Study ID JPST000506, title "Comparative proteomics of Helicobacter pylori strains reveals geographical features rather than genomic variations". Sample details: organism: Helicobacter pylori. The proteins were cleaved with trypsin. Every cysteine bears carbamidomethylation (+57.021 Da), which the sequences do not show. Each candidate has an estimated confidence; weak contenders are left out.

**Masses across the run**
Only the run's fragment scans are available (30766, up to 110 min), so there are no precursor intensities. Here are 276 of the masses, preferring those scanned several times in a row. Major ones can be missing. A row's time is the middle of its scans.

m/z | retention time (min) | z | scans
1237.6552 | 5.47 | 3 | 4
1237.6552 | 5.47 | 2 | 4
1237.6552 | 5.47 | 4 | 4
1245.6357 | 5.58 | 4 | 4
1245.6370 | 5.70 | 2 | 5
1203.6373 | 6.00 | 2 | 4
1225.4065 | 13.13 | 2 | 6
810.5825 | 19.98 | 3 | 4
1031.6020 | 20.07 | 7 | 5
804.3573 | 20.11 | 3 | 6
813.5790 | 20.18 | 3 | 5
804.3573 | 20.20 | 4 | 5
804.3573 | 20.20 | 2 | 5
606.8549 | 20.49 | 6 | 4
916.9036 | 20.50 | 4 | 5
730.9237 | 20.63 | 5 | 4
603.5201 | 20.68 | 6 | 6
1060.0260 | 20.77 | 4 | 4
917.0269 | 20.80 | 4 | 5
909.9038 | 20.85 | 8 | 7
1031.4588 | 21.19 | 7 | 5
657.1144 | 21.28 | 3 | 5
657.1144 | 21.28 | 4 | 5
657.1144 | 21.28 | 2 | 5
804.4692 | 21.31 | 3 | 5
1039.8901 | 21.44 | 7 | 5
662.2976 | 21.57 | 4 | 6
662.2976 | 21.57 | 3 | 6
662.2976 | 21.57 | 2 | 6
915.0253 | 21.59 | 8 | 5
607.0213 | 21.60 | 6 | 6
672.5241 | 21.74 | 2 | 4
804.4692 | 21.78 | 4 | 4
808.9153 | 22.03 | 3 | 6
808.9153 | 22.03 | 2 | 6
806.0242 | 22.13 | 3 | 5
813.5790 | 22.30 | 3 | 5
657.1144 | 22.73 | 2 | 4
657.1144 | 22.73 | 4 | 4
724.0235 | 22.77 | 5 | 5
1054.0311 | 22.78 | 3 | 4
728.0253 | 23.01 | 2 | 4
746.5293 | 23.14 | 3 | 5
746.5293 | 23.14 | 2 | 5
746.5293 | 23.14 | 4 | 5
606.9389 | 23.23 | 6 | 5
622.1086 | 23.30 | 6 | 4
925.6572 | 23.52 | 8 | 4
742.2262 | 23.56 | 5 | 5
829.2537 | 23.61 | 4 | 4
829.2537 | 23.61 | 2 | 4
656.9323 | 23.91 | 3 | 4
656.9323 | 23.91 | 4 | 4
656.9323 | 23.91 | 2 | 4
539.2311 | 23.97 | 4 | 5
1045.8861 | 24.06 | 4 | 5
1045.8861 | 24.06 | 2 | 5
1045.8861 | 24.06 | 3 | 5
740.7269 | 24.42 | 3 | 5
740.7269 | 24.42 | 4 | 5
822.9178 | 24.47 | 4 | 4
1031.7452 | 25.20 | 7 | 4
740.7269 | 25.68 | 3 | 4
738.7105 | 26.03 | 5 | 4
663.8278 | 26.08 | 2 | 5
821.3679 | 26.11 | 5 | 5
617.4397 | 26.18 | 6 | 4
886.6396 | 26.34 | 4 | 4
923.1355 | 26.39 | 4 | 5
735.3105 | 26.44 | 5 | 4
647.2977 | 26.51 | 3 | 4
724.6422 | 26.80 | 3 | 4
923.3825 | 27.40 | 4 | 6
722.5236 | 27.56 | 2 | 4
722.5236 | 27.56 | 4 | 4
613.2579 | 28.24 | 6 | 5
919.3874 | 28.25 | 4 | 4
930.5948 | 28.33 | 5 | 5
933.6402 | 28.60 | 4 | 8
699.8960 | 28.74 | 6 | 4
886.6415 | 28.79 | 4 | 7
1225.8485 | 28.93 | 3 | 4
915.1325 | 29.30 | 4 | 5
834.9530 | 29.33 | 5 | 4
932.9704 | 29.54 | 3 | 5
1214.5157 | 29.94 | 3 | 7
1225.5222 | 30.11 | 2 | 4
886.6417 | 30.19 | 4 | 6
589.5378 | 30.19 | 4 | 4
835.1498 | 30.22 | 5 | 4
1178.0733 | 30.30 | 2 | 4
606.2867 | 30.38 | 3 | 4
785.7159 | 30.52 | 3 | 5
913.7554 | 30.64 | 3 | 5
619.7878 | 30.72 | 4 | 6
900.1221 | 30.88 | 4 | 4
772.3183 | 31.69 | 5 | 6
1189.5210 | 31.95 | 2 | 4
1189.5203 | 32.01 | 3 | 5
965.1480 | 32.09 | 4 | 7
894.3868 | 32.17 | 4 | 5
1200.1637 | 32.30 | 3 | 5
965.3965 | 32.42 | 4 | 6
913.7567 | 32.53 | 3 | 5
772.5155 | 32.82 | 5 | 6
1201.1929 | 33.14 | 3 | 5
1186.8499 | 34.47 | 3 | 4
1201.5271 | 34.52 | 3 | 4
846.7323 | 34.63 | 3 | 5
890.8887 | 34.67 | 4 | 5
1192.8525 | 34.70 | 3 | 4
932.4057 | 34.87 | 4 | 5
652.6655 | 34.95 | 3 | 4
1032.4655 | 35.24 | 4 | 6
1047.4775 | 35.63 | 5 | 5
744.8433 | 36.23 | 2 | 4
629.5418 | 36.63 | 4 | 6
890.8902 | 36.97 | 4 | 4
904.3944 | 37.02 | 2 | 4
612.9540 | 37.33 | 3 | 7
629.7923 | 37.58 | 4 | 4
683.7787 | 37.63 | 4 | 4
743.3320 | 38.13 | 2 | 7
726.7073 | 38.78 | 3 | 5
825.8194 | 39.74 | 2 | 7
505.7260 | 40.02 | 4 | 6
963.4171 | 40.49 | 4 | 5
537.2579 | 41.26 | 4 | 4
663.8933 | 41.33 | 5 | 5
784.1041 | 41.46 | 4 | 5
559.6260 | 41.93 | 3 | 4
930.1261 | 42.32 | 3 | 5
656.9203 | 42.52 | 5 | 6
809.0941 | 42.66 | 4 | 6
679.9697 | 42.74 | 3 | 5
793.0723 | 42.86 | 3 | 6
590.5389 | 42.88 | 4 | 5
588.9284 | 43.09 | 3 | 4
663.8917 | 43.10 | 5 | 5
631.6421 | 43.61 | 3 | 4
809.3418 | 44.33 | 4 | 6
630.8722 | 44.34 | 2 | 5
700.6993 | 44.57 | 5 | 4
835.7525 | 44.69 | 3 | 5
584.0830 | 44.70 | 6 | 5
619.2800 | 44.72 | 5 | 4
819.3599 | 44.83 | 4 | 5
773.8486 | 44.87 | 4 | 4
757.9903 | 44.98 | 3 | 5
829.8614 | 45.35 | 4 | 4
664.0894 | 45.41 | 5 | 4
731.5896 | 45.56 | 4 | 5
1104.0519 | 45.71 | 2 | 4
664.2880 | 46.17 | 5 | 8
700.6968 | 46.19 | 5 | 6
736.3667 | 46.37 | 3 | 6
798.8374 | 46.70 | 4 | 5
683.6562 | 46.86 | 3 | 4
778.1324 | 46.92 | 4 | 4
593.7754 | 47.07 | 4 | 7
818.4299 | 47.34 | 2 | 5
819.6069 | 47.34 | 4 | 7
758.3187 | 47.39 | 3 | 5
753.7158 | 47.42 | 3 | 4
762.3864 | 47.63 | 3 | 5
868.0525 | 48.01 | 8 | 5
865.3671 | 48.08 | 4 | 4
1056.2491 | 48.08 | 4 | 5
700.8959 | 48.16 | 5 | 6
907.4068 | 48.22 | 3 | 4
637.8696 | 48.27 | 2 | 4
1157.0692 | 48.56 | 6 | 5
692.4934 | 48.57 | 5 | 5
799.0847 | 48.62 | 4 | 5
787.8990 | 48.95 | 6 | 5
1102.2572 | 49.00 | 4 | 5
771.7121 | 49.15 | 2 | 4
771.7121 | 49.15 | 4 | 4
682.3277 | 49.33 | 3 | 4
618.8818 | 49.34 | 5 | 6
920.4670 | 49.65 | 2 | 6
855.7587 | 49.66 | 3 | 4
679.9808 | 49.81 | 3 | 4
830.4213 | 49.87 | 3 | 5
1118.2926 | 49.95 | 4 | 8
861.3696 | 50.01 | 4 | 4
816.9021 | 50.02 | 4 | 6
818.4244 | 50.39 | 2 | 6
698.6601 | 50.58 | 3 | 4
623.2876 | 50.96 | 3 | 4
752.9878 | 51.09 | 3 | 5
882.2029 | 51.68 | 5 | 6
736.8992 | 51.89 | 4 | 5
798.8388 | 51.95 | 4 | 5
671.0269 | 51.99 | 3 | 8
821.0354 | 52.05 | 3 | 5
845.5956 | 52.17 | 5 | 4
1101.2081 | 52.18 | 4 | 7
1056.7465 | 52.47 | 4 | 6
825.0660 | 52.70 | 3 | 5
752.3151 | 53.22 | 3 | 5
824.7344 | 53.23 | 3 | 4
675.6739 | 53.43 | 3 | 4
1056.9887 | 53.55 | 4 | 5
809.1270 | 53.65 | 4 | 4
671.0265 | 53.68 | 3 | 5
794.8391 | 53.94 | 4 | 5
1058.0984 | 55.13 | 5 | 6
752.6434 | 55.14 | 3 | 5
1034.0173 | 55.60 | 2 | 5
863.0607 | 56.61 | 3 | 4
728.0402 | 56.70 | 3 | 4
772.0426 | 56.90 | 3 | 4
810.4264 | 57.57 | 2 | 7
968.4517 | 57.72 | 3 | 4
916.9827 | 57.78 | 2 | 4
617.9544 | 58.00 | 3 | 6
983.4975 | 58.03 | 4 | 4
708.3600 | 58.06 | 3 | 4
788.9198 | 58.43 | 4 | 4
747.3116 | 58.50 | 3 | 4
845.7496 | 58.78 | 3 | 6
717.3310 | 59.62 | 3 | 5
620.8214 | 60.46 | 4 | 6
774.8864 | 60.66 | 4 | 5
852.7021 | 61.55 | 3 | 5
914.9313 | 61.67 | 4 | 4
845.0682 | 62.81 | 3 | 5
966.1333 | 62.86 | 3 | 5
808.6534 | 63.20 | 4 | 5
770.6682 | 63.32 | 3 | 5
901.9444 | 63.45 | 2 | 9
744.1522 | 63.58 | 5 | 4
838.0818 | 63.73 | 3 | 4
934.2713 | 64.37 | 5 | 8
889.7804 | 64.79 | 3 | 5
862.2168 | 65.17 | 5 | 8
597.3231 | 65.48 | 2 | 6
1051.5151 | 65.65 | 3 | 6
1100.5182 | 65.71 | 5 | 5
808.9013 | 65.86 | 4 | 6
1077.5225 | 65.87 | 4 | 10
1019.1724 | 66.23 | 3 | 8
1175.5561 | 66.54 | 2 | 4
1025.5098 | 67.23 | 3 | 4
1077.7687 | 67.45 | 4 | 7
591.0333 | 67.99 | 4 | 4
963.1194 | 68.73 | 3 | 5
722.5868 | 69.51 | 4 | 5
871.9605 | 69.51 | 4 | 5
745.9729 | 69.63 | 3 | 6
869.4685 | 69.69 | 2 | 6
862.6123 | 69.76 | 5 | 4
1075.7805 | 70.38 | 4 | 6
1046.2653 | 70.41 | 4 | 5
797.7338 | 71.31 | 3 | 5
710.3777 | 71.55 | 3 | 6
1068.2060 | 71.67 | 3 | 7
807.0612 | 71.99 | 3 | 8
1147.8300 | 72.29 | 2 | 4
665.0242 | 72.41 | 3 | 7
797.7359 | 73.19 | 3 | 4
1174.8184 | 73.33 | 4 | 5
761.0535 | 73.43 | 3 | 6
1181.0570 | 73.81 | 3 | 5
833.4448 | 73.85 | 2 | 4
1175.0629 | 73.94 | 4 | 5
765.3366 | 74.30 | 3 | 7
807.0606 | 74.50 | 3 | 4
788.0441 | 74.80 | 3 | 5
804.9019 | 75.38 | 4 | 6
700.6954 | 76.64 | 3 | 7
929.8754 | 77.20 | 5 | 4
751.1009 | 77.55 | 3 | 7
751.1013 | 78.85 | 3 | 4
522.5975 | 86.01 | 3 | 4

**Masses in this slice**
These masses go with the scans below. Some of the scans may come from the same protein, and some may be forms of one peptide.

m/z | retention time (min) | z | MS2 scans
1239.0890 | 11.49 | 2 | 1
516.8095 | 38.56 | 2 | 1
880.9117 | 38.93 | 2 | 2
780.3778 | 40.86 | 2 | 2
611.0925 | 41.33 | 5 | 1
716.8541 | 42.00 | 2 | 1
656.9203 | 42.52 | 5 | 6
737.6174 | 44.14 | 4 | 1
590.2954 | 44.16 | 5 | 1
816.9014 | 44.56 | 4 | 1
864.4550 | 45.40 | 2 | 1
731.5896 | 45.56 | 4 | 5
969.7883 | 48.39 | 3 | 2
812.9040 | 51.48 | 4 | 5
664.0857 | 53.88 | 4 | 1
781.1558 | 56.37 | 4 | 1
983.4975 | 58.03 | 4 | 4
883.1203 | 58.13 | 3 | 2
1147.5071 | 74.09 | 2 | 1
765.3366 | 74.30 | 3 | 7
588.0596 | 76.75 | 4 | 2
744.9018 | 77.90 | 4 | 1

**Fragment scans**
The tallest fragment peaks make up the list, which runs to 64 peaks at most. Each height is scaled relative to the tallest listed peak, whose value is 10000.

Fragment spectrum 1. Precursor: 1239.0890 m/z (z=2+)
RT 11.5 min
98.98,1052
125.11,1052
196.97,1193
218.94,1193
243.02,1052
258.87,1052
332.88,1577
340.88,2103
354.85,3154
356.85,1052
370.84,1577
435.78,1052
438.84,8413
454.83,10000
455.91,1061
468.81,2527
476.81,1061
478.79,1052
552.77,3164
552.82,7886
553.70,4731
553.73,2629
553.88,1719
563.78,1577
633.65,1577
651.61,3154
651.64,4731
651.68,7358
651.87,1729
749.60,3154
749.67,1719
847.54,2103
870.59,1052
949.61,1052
ID: no peptide assigned

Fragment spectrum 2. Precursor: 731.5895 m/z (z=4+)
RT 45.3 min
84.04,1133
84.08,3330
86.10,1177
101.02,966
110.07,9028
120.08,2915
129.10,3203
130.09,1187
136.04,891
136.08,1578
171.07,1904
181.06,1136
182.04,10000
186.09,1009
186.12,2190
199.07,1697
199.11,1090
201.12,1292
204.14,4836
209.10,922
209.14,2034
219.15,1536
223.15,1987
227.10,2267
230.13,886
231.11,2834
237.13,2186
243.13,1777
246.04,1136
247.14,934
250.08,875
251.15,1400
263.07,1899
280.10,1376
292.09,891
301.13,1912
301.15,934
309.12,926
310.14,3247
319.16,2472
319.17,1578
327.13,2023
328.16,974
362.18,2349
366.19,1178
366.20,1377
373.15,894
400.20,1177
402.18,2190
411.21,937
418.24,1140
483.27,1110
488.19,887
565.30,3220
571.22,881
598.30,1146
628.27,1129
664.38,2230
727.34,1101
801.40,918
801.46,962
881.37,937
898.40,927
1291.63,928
ID: DM[Oxidation]QFNDTTAHIEVNPETYHVFVDGK
Estimated probability: 90%
Fragment assignments: 84.04 imm E-H2O | 84.08 imm K-NH3 | 86.10 imm L/I | 110.07 imm H | 120.08 imm F | 130.09 y1-NH3 | 136.08 imm Y | 186.12 y2-H2O | 204.14 y2 | 263.07 b2 | 301.15 y3-H2O | 319.16 y3 | 327.13 b3-CH4SO | 400.20 int YHV | 418.24 y4 | 565.30 y5 | 628.27 int PETYH | 664.38 y6 | 727.34 parent-NH3++++ | 1291.63 y11

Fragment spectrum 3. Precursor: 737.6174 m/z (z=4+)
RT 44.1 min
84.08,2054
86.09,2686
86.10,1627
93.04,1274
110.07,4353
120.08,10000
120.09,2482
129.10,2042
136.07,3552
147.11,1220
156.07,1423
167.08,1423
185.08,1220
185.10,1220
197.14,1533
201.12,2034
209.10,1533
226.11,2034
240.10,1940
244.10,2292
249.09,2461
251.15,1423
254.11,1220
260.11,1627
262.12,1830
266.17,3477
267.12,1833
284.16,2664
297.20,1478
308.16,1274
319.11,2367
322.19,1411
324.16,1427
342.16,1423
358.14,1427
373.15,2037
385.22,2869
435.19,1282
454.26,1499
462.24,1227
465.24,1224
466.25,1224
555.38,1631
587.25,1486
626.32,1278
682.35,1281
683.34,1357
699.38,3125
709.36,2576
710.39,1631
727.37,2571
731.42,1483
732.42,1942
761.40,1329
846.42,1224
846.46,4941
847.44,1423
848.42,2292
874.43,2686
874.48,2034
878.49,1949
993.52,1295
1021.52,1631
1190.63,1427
ID: DLRPSGTFFNEQDIHASIASGSYGIHK
Estimated probability: 90%
Fragment assignments: 84.08 imm K-NH3 | 86.09 imm L/I | 110.07 imm H | 120.08 imm F | 129.10 y1-H2O | 147.11 y1 | 201.12 a2 | 322.19 int IHA | 385.22 b3 | 465.24 b4-NH3 | 626.32 b6 | 709.36 b7-H2O | 727.37 b7 | 761.40 y7 | 848.42 y8 | 874.43 b8 | 1021.52 b9 | 1190.63 y12

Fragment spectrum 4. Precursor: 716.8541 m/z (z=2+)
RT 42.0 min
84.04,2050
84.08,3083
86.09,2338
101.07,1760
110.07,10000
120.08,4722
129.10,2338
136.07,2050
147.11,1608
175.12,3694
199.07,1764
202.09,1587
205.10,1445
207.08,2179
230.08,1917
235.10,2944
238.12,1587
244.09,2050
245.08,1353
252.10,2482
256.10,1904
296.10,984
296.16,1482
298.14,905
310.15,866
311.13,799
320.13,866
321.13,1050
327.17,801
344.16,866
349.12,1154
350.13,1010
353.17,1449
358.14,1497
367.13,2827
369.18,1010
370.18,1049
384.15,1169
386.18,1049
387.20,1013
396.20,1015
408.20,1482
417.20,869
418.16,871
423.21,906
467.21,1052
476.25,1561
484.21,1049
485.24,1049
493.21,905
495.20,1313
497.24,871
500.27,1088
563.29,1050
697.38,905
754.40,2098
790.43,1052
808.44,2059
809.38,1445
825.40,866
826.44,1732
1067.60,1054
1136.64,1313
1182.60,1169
ID: HNDQIAGFFIDR
Estimated probability: 90%
Fragment assignments: 84.04 imm Q-NH3 | 86.09 imm L/I | 110.07 imm H | 252.10 b2 | 349.12 b3-H2O | 358.14 int NDQ | 367.13 b3 | 369.18 y6-NH3++ | 423.21 int AGFF | 467.21 a4 | 495.20 b4 | 563.29 b10-H2O++ | 697.38 y5 | 754.40 y6

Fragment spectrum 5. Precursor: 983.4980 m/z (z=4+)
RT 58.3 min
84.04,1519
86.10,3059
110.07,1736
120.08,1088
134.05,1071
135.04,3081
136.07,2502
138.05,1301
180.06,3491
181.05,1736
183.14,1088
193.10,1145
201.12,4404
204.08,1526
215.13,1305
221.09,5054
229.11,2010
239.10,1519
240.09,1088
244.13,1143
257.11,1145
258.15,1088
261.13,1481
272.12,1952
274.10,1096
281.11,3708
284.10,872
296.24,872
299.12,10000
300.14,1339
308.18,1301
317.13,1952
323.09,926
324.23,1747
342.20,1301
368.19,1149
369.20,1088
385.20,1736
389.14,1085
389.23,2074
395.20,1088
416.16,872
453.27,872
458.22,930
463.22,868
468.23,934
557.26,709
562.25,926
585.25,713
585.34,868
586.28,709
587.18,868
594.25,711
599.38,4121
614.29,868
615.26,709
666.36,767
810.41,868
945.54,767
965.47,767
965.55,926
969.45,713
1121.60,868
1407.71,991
ID: none found

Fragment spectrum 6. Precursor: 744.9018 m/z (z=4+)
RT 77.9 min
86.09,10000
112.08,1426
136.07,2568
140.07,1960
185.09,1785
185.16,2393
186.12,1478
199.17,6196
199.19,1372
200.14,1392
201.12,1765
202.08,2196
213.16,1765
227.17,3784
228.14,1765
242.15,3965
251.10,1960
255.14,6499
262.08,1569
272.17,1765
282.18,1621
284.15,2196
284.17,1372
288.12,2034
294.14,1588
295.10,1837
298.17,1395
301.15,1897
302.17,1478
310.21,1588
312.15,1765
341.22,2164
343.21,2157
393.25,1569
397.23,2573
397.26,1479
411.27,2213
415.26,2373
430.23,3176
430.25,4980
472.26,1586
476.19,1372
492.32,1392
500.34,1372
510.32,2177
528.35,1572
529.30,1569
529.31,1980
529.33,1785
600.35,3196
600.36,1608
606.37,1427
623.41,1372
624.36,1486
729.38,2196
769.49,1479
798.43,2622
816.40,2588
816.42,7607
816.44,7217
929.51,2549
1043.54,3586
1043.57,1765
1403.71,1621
ID: IITTVLQVISNVIDYNM[Oxidation]NISEAVSAPR
Estimated probability: 90%
Fragment assignments: 86.09 imm L/I | 227.17 b2 | 255.14 y2-NH3 | 272.17 y2 | 288.12 int SEA | 302.17 int TTV | 310.21 b3-H2O | 341.22 int VLQ | 343.21 y3 | 411.27 b4-H2O | 415.26 int ITTV | 430.25 y4 | 510.32 b5-H2O | 528.35 b5 | 529.31 y5 | 600.35 y6 | 623.41 b6-H2O | 729.38 y7 | 769.49 b7 | 798.43 y8-H2O | 816.42 y8 | 929.51 y9 | 1043.54 y10

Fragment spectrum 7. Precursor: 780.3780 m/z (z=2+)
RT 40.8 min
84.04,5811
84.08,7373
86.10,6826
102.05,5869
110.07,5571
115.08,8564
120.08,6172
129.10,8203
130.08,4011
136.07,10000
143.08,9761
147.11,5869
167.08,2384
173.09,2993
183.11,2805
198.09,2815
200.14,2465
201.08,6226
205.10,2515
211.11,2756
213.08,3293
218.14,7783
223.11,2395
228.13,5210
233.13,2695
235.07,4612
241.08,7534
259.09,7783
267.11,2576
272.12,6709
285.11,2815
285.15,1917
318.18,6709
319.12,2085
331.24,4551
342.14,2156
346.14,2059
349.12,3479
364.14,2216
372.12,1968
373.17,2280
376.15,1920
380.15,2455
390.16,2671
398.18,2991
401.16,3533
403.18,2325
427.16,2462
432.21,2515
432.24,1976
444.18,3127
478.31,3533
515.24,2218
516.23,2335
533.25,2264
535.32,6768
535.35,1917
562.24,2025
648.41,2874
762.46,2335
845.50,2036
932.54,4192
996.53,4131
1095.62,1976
ID: AAEEYSM[Oxidation]NLGFLAK
Estimated probability: 99%
Fragment assignments: 84.08 imm K-NH3 | 86.10 imm L/I | 102.05 imm E | 115.08 a2 | 120.08 imm F | 136.07 imm Y | 143.08 b2 | 147.11 y1 | 200.14 y2-H2O | 272.12 b3 | 318.18 int LGF | 331.24 y3 | 349.12 int SM[Oxidation]N | 373.17 a4 | 380.15 int EYS | 401.16 b4 | 478.31 y4 | 535.32 y5 | 648.41 y6 | 762.46 y7 | 845.50 y8-CH4SO | 996.53 y9

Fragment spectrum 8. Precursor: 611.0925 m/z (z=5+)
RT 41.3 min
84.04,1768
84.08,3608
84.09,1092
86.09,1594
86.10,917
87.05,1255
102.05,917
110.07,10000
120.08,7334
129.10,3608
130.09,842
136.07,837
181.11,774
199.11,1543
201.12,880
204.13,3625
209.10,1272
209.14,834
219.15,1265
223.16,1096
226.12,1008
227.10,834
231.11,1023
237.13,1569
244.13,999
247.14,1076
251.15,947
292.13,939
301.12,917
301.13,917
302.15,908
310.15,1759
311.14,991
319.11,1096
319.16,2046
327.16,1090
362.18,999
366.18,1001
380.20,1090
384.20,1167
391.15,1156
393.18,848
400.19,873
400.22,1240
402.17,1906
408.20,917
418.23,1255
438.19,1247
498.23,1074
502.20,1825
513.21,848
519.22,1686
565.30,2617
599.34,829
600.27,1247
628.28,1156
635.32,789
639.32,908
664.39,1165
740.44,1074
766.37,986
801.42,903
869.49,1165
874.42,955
Against scan 2, this peptide measures about 128.10 Da heavier. Shared peaks include that scan's y2, y3, y4 and y5.
ID: KDM[Oxidation]QFNDTTAHIEVNPETYHVFVDGK
Estimated probability: 90%
Fragment assignments: 84.04 imm E-H2O | 84.08 imm K-NH3 | 86.09 imm L/I | 87.05 imm N | 102.05 imm E | 110.07 imm H | 120.08 imm F | 129.10 y1-H2O | 130.09 y1-NH3 | 204.13 y2 | 226.12 b2-H2O | 227.10 b2-NH3 | 244.13 b2 | 319.16 y3 | 400.22 y4-H2O | 418.23 y4 | 502.20 b4-NH3 | 519.22 b4 | 565.30 y5 | 801.42 y7

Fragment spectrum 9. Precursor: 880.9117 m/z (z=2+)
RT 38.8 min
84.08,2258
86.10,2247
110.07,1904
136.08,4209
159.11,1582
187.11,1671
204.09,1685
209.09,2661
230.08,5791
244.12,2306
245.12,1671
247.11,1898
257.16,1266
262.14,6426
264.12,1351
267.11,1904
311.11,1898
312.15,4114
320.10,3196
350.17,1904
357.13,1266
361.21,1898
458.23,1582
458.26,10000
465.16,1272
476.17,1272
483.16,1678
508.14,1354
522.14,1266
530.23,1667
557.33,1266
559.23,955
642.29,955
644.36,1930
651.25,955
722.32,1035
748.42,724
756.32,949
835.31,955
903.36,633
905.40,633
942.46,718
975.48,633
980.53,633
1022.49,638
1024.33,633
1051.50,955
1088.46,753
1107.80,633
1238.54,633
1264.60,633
ID: SVYM[Oxidation]GDSDFVSVPVDK
Estimated probability: 99%
Fragment assignments: 84.08 imm K-NH3 | 136.08 imm Y | 159.11 a2 | 187.11 b2 | 262.14 y2 | 361.21 y3 | 458.26 y4 | 465.16 int DSDF | 557.33 y5 | 644.36 y6 | 1264.60 y12

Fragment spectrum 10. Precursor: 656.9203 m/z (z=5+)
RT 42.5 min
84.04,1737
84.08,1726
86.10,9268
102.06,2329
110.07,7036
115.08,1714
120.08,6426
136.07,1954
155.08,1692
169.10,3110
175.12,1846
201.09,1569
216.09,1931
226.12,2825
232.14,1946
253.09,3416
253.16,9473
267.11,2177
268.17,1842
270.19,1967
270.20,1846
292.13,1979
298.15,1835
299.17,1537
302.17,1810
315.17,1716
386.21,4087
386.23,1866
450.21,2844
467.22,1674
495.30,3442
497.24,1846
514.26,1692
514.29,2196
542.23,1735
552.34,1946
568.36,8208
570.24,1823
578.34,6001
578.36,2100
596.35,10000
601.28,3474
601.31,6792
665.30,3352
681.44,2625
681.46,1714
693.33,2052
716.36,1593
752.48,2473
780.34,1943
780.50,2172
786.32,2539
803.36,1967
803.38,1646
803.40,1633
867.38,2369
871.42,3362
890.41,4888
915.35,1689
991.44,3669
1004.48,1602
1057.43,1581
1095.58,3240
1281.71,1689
ID: IRPQTIAAEDTLHDM[Oxidation]GIFSITSSDSQAM[Oxidation]GR
Estimated probability: 90%
Fragment assignments: 86.10 imm L/I | 102.06 imm E | 110.07 imm H | 175.12 y1 | 232.14 y2 | 253.16 b2-NH3 | 270.20 b2 | 302.17 int SIT | 450.21 y4 | 495.30 b4 | 568.36 a5 | 578.34 b5-H2O | 596.35 b5 | 601.31 y6-CH4SO | 665.30 y6 | 780.34 y7 | 803.36 y8-CH4SO | 991.44 y10-CH4SO | 1004.48 y28+++ | 1095.58 b10

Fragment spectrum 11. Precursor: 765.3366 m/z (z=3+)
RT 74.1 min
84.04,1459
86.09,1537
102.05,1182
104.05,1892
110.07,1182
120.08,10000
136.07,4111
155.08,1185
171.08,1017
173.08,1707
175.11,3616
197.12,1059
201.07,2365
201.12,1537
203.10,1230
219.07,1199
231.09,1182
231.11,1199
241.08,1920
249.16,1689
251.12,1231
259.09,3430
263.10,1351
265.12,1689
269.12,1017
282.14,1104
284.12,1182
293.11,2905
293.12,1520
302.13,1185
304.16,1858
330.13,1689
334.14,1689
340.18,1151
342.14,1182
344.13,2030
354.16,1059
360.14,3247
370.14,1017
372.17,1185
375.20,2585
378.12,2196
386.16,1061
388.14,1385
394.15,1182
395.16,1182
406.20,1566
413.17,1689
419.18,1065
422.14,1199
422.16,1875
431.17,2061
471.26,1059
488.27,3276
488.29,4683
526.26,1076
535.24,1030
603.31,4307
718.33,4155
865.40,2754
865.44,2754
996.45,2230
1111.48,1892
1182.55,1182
ID: ATEEIYEEFADMFDDLAER
Estimated probability: 99%
Fragment assignments: 102.05 imm E | 284.12 b3-H2O | 304.16 y2 | 372.17 int EEI | 375.20 y3 | 406.20 int EIY | 413.17 b4-H2O | 431.17 b4 | 471.26 y4-NH3 | 488.27 y4 | 526.26 b5-H2O | 603.31 y5 | 718.33 y6 | 865.40 y7 | 996.45 y8 | 1111.48 y9

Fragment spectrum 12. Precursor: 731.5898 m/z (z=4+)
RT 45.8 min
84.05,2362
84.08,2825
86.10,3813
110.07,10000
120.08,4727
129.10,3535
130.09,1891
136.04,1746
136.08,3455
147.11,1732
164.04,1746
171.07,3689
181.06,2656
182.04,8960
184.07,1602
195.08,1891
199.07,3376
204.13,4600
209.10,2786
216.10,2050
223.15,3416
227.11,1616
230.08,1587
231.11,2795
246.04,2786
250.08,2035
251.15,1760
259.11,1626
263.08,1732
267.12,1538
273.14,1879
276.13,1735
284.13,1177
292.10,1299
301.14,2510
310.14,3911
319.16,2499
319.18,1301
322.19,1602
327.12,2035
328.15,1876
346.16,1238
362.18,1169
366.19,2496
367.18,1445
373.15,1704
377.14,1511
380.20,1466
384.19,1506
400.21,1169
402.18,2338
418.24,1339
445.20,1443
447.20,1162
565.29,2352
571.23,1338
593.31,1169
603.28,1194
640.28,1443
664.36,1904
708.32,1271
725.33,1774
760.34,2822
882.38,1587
The same precursor as scan 2 and at about the same time. The peaks in common include that scan's y2, y3 and y5.
ID: DM[Oxidation]QFNDTTAHIEVNPETYHVFVDGK
Estimated probability: 60%
Next best: none of these - 40%
Fragment assignments: 84.05 imm E-H2O | 86.10 imm L/I | 110.07 imm H | 120.08 imm F | 130.09 y1-NH3 | 136.08 imm Y | 204.13 y2 | 319.16 y3 | 322.19 int AHI | 402.18 int TYH | 565.29 y5 | 664.36 y6

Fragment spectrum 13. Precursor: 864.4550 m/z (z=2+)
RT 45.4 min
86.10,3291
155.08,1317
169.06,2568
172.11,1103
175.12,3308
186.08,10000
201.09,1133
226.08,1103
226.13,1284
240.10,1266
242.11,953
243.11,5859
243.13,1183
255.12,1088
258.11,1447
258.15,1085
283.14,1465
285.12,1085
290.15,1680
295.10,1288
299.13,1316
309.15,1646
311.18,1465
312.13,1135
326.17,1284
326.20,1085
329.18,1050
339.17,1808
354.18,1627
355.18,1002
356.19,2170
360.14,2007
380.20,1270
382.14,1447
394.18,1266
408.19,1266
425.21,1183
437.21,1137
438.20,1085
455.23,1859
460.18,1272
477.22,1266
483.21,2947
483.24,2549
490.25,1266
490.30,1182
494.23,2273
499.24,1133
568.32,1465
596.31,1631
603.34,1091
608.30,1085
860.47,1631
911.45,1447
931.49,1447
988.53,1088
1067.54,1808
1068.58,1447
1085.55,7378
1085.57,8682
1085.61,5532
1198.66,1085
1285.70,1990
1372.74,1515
ID: NAGLSSIPGAGAEILSDR
Estimated probability: 99%
Fragment assignments: 86.10 imm L/I | 175.12 y1 | 186.08 b2 | 226.08 b3-NH3 | 240.10 int GAE-H2O | 243.11 b3 | 258.11 int GAE | 290.15 y2 | 339.17 b4-NH3 | 356.19 b4 | 425.21 b5-H2O | 603.34 y5 | 931.49 y9 | 1067.54 y11-H2O | 1085.55 y11 | 1198.66 y12

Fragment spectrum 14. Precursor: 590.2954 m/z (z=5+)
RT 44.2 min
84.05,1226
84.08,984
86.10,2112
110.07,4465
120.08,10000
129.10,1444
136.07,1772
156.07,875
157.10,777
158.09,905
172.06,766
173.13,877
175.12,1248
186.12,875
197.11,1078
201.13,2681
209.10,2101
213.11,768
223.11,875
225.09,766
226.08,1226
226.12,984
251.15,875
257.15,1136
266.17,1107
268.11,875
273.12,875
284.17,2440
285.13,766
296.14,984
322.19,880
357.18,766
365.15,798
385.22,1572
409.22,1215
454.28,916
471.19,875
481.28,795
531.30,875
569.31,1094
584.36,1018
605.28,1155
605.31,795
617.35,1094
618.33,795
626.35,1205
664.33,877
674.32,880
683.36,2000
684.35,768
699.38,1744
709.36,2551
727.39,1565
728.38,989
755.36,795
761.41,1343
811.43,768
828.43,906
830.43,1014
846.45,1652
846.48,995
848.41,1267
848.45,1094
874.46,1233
The same neutral mass as scan 3, in a different charge state and at about the same time. The peaks in common include scan 3's b3, y7 and y8.
ID: DLRPSGTFFNEQDIHASIASGSYGIHK
Estimated probability: 90%
Fragment assignments: 84.05 imm E-H2O | 86.10 imm L/I | 110.07 imm H | 120.08 imm F | 136.07 imm Y | 201.13 a2 | 284.17 y2 | 322.19 int IHA | 385.22 b3 | 454.28 y4 | 569.31 b5 | 664.33 y13++ | 709.36 b7-H2O | 761.41 y7 | 830.43 y8-H2O | 848.41 y8

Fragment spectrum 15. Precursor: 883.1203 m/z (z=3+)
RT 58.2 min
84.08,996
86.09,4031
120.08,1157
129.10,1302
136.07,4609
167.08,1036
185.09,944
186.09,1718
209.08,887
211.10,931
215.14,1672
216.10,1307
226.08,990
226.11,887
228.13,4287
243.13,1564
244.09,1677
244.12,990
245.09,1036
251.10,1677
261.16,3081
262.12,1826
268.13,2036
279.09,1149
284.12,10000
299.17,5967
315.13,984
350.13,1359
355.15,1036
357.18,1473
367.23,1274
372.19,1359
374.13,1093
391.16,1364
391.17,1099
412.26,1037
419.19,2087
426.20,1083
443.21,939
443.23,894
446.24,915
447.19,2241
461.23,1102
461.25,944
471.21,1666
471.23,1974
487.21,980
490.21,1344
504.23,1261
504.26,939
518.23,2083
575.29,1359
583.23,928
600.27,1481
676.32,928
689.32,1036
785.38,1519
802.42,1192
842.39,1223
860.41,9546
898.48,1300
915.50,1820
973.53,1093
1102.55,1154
ID: LNAIFNEIPADYAIELPSTNAENK
Estimated probability: 90%
Fragment assignments: 84.08 imm K-NH3 | 86.09 imm L/I | 228.13 b2 | 261.16 y2 | 299.17 b3 | 315.13 int NAE | 350.13 int ADY | 357.18 int NEI | 372.19 y3-H2O | 412.26 b4 | 443.23 y4-H2O | 446.24 int NAIF | 447.19 int PADY | 461.23 y4 | 575.29 y5 | 676.32 y6 | 785.38 b7-NH3 | 802.42 b7 | 842.39 y8-H2O | 860.41 y8 | 898.48 b8-NH3 | 915.50 b8 | 1102.55 y10

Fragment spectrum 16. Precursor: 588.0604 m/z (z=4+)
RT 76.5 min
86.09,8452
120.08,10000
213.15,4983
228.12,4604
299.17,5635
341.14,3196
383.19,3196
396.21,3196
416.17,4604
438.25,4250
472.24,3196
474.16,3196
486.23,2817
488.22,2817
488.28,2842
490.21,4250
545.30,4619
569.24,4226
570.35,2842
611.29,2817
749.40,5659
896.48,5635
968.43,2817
ID: GVAANLEEDSVGVIVFGFGNNIK
Estimated probability: 60%
Next best: none of these - 40%
Fragment assignments: 120.08 imm F | 299.17 b4 | 488.28 y4 | 545.30 y5 | 749.40 y7 | 968.43 b10-H2O

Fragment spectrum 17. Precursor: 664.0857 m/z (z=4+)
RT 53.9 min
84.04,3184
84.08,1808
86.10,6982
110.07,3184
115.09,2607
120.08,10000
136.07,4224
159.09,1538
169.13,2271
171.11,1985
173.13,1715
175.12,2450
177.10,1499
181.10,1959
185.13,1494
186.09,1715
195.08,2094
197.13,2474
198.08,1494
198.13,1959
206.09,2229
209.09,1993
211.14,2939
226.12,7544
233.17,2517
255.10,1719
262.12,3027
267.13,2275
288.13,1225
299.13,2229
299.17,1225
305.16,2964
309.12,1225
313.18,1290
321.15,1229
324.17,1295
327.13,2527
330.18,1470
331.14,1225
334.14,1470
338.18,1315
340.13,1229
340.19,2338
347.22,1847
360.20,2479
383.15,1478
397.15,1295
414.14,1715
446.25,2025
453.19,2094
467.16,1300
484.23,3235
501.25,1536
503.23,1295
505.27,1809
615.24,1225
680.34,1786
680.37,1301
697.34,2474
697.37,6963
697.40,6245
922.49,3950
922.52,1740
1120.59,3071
ID: GGFIALSQMGDANASIPTPQPVYYR
Estimated probability: 90%
Fragment assignments: 84.04 imm Q-NH3 | 86.10 imm L/I | 120.08 imm F | 136.07 imm Y | 175.12 y1 | 262.12 b3 | 321.15 y2-NH3 | 338.18 y2 | 360.20 int PVY | 446.25 b5 | 501.25 y3 | 680.34 y5-NH3 | 697.37 y5 | 922.49 y7 | 1120.59 y9

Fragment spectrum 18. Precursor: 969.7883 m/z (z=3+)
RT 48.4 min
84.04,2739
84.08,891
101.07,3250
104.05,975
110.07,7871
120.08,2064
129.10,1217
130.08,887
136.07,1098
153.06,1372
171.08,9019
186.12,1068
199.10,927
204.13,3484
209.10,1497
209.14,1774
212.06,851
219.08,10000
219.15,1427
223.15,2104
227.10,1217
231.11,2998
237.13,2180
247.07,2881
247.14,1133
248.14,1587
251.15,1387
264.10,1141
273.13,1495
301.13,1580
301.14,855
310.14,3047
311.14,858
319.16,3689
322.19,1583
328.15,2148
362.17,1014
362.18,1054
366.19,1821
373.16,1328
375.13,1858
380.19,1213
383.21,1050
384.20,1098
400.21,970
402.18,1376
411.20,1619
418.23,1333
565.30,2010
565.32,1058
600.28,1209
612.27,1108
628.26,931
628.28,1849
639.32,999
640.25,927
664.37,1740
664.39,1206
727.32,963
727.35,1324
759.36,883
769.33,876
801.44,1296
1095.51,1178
Compared with scan 2, the neutral mass is about 15.99 Da lighter. Recurring here: scan 2's y2, y3, y4, y5 and y6.
ID: DMQFNDTTAHIEVNPETYHVFVDGK
Estimated probability: 90%
Fragment assignments: 84.04 imm E-H2O | 104.05 imm M | 110.07 imm H | 120.08 imm F | 129.10 y1-H2O | 130.08 y1-NH3 | 136.07 imm Y | 204.13 y2 | 219.08 a2 | 247.07 b2 | 319.16 y3 | 322.19 int AHI | 328.15 int PET | 362.17 int FVD | 362.18 int HIE-H2O | 375.13 b3 | 380.19 int HIE | 384.20 int HVF | 402.18 int TYH | 411.20 int TTAH | 418.23 y4 | 565.30 y5 | 664.37 y6 | 801.44 y7

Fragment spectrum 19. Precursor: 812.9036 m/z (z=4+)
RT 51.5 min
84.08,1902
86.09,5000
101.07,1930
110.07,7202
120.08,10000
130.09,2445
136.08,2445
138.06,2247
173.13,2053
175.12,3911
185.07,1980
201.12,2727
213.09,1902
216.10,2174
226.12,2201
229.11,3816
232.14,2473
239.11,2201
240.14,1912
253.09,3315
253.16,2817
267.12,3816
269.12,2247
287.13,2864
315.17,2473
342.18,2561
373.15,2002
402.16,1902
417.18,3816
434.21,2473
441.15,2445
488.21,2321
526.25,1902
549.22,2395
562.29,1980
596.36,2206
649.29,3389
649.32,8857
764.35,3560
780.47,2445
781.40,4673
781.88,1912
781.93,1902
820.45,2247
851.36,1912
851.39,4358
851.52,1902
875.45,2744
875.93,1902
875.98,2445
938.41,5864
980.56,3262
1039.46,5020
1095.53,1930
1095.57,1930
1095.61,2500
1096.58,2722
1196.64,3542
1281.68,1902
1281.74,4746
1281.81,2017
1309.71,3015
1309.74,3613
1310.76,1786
Relative to scan 10, this peptide measures about 31.98 Da lighter. Shared peaks include that scan's b5, b10, y1 and y2.
ID: IRPQTIAAEDTLHDMGIFSITSSDSQAMGR
Estimated probability: 99%
Fragment assignments: 86.09 imm L/I | 101.07 imm Q | 110.07 imm H | 120.08 imm F | 173.13 int SI-CO | 175.12 y1 | 201.12 int SI | 216.10 int SQ | 232.14 y2 | 253.09 int HD | 287.13 int SQA | 417.18 y4-NH3 | 434.21 y4 | 562.29 y5 | 596.36 b5 | 649.32 y6 | 764.35 y7 | 780.47 b7 | 781.40 b14++ | 851.36 y8 | 851.52 b8 | 875.45 b16++ | 938.41 y9 | 980.56 b9 | 1039.46 y10 | 1095.57 b10 | 1096.58 b20-H2O++ | 1196.64 b11 | 1309.71 b12

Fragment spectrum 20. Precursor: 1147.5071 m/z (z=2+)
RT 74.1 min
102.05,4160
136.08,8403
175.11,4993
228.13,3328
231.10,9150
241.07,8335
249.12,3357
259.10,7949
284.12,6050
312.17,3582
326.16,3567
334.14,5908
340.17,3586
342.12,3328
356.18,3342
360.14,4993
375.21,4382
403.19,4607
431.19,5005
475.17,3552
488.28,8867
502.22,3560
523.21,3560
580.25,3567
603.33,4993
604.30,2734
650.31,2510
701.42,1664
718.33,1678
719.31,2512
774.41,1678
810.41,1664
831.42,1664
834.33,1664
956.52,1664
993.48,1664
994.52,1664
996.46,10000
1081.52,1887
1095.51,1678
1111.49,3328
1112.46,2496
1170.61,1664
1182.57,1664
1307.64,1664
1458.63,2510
Same neutral mass as scan 11, in a different charge state and at about the same time. Recurring here: scan 11's y4, y6, y8 and y9.
ID: ATEEIYEEFADMFDDLAER
Estimated probability: 90%
Fragment assignments: 102.05 imm E | 284.12 b3-H2O | 488.28 y4 | 718.33 y6 | 996.46 y8 | 1111.49 y9 | 1112.46 b9 | 1458.63 y12

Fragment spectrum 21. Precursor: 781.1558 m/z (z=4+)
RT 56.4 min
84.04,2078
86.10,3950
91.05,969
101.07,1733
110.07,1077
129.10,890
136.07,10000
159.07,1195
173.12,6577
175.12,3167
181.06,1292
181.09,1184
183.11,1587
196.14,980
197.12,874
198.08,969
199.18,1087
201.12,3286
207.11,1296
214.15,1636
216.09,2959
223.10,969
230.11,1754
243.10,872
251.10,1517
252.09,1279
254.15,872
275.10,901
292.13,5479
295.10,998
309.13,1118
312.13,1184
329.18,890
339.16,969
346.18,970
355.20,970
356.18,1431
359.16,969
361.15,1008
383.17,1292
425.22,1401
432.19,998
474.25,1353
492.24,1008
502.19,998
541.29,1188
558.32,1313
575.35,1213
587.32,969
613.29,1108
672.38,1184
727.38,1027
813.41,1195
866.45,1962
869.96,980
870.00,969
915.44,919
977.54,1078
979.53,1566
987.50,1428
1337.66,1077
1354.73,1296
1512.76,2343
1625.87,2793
ID: TVYQLNQSAYSQLLSATQELGHNPFRR
Estimated probability: 90%
Fragment assignments: 84.04 imm E-H2O | 86.10 imm L/I | 101.07 imm Q | 110.07 imm H | 136.07 imm Y | 173.12 a2 | 175.12 y1 | 183.11 b2-H2O | 201.12 b2 | 329.18 int SQL | 346.18 b3-H2O | 492.24 b4 | 558.32 y4-NH3 | 575.35 y4 | 587.32 b5-H2O | 813.41 y14++ | 866.45 y7-NH3 | 869.96 y15++ | 979.53 y8-NH3 | 987.50 b9-H2O | 1337.66 y11-NH3 | 1512.76 y13 | 1625.87 y14

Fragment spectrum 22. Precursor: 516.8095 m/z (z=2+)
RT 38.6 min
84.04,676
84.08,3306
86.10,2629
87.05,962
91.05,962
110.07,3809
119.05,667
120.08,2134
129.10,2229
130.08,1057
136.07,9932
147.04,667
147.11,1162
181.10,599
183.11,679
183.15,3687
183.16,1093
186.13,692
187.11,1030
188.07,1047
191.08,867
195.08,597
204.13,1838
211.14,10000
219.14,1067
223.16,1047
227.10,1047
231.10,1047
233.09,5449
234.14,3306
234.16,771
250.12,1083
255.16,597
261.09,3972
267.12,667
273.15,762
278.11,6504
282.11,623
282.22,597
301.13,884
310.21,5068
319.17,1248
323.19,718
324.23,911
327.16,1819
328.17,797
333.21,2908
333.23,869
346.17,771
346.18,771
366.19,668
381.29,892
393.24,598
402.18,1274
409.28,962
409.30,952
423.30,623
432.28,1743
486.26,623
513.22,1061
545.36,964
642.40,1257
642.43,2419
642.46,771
ID: YNIPLVVSK
Estimated probability: 99%
Fragment assignments: 84.08 imm K-NH3 | 86.10 imm L/I | 87.05 imm N | 129.10 y1-H2O | 130.08 y1-NH3 | 136.07 imm Y | 147.11 y1 | 234.14 y2 | 250.12 a2 | 261.09 b2-NH3 | 278.11 b2 | 310.21 int PLV | 333.21 y3 | 409.28 int PLVV | 423.30 int IPLV | 432.28 y4 | 545.36 y5 | 642.43 y6

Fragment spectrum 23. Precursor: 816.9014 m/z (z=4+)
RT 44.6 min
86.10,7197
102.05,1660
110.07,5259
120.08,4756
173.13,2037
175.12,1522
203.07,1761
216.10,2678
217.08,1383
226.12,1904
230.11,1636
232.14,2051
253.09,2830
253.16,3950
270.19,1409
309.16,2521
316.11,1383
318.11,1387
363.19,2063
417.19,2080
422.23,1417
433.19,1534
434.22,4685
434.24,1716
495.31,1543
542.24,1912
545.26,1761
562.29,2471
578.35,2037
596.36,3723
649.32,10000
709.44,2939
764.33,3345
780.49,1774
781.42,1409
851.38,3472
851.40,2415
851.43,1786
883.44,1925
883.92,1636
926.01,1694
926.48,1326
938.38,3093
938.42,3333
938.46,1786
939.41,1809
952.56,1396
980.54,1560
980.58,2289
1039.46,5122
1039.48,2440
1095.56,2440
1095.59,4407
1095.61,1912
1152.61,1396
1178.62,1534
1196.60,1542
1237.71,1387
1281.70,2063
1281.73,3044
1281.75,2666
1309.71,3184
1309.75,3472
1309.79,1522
Against scan 10, the neutral mass is about 15.99 Da lighter. The peaks in common include scan 10's b4, b5, b10, y1 and y2. Shifted by that mass: scan 10's y4 to 434.22, y6 to 649.32.
ID: IRPQTIAAEDTLHDM[Oxidation]GIFSITSSDSQAMGR
Estimated probability: 99%
Fragment assignments: 86.10 imm L/I | 110.07 imm H | 120.08 imm F | 175.12 y1 | 232.14 y2 | 253.16 b2-NH3 | 270.19 b2 | 363.19 y3 | 417.19 y4-NH3 | 434.22 y4 | 495.31 b4 | 545.26 y5-NH3 | 562.29 y5 | 578.35 b5-H2O | 596.36 b5 | 649.32 y6 | 709.44 b6 | 764.33 y7 | 780.49 b7 | 781.42 b14++ | 851.38 y8 | 883.44 b16++ | 938.38 y9 | 980.54 b9 | 1039.46 y10 | 1095.59 b10 | 1178.62 b11-H2O | 1281.73 a12 | 1309.71 b12

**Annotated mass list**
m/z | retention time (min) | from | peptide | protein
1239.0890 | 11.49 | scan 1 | unassigned | -
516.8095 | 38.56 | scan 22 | YNIPLVVSK | Disulfide isomerase (A0AB36S394)
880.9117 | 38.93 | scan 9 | SVYM[Oxidation]GDSDFVSVPVDK | a variant or close relative of Glutathione hydrolase proenzyme (A0AB36S269)
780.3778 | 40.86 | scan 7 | AAEEYSM[Oxidation]NLGFLAK | ureB
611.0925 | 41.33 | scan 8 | KDM[Oxidation]QFNDTTAHIEVNPETYHVFVDGK | ureB
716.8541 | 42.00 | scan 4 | HNDQIAGFFIDR | cheW
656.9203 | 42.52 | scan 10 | IRPQTIAAEDTLHDM[Oxidation]GIFSITSSDSQAM[Oxidation]GR | ureB
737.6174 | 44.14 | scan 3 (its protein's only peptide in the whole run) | DLRPSGTFFNEQDIHASIASGSYGIHK | ubiX (rests on one peptide)
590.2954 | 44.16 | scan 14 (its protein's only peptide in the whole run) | DLRPSGTFFNEQDIHASIASGSYGIHK | ubiX (rests on one peptide)
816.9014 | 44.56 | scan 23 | IRPQTIAAEDTLHDM[Oxidation]GIFSITSSDSQAMGR | ureB
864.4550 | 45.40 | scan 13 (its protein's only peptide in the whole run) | NAGLSSIPGAGAEILSDR | mqnC (rests on one peptide)
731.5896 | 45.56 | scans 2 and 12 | DM[Oxidation]QFNDTTAHIEVNPETYHVFVDGK | ureB
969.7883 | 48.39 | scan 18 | DMQFNDTTAHIEVNPETYHVFVDGK | ureB
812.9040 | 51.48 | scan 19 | IRPQTIAAEDTLHDMGIFSITSSDSQAMGR | ureB
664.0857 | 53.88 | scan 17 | GGFIALSQMGDANASIPTPQPVYYR | ureB
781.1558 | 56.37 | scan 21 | TVYQLNQSAYSQLLSATQELGHNPFRR | Putative Outer membrane protein (A0A6F8EKS1)
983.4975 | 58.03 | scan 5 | unassigned | -
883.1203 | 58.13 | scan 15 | LNAIFNEIPADYAIELPSTNAENK | a variant or close relative of Disulfide isomerase (A0AB36S394)
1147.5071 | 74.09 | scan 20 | ATEEIYEEFADMFDDLAER | dps
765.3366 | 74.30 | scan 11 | ATEEIYEEFADMFDDLAER | dps
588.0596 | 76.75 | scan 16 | GVAANLEEDSVGVIVFGFGNNIK (uncertain) | atpA, if the peptide is right
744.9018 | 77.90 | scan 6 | IITTVLQVISNVIDYNM[Oxidation]NISEAVSAPR | Glutathione hydrolase proenzyme (A0AB36S269)

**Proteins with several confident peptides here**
- Scans 2, 7, 8, 10, 17, 18, 19 and 23: 5 peptides of Urease subunit beta (ureB, P69996). These scans cover residues 185-198, 339-368, 452-476 and 525-550 of its 569 residues. Scan 12 may belong here too.
- Scans 6 and 9: 2 peptides of Glutathione hydrolase proenzyme (BB468_06750, A0AB36S269) or of its close relatives.
- Scans 15 and 22: 2 peptides of Disulfide isomerase (BB468_05065, A0AB36S394) or of its close relatives.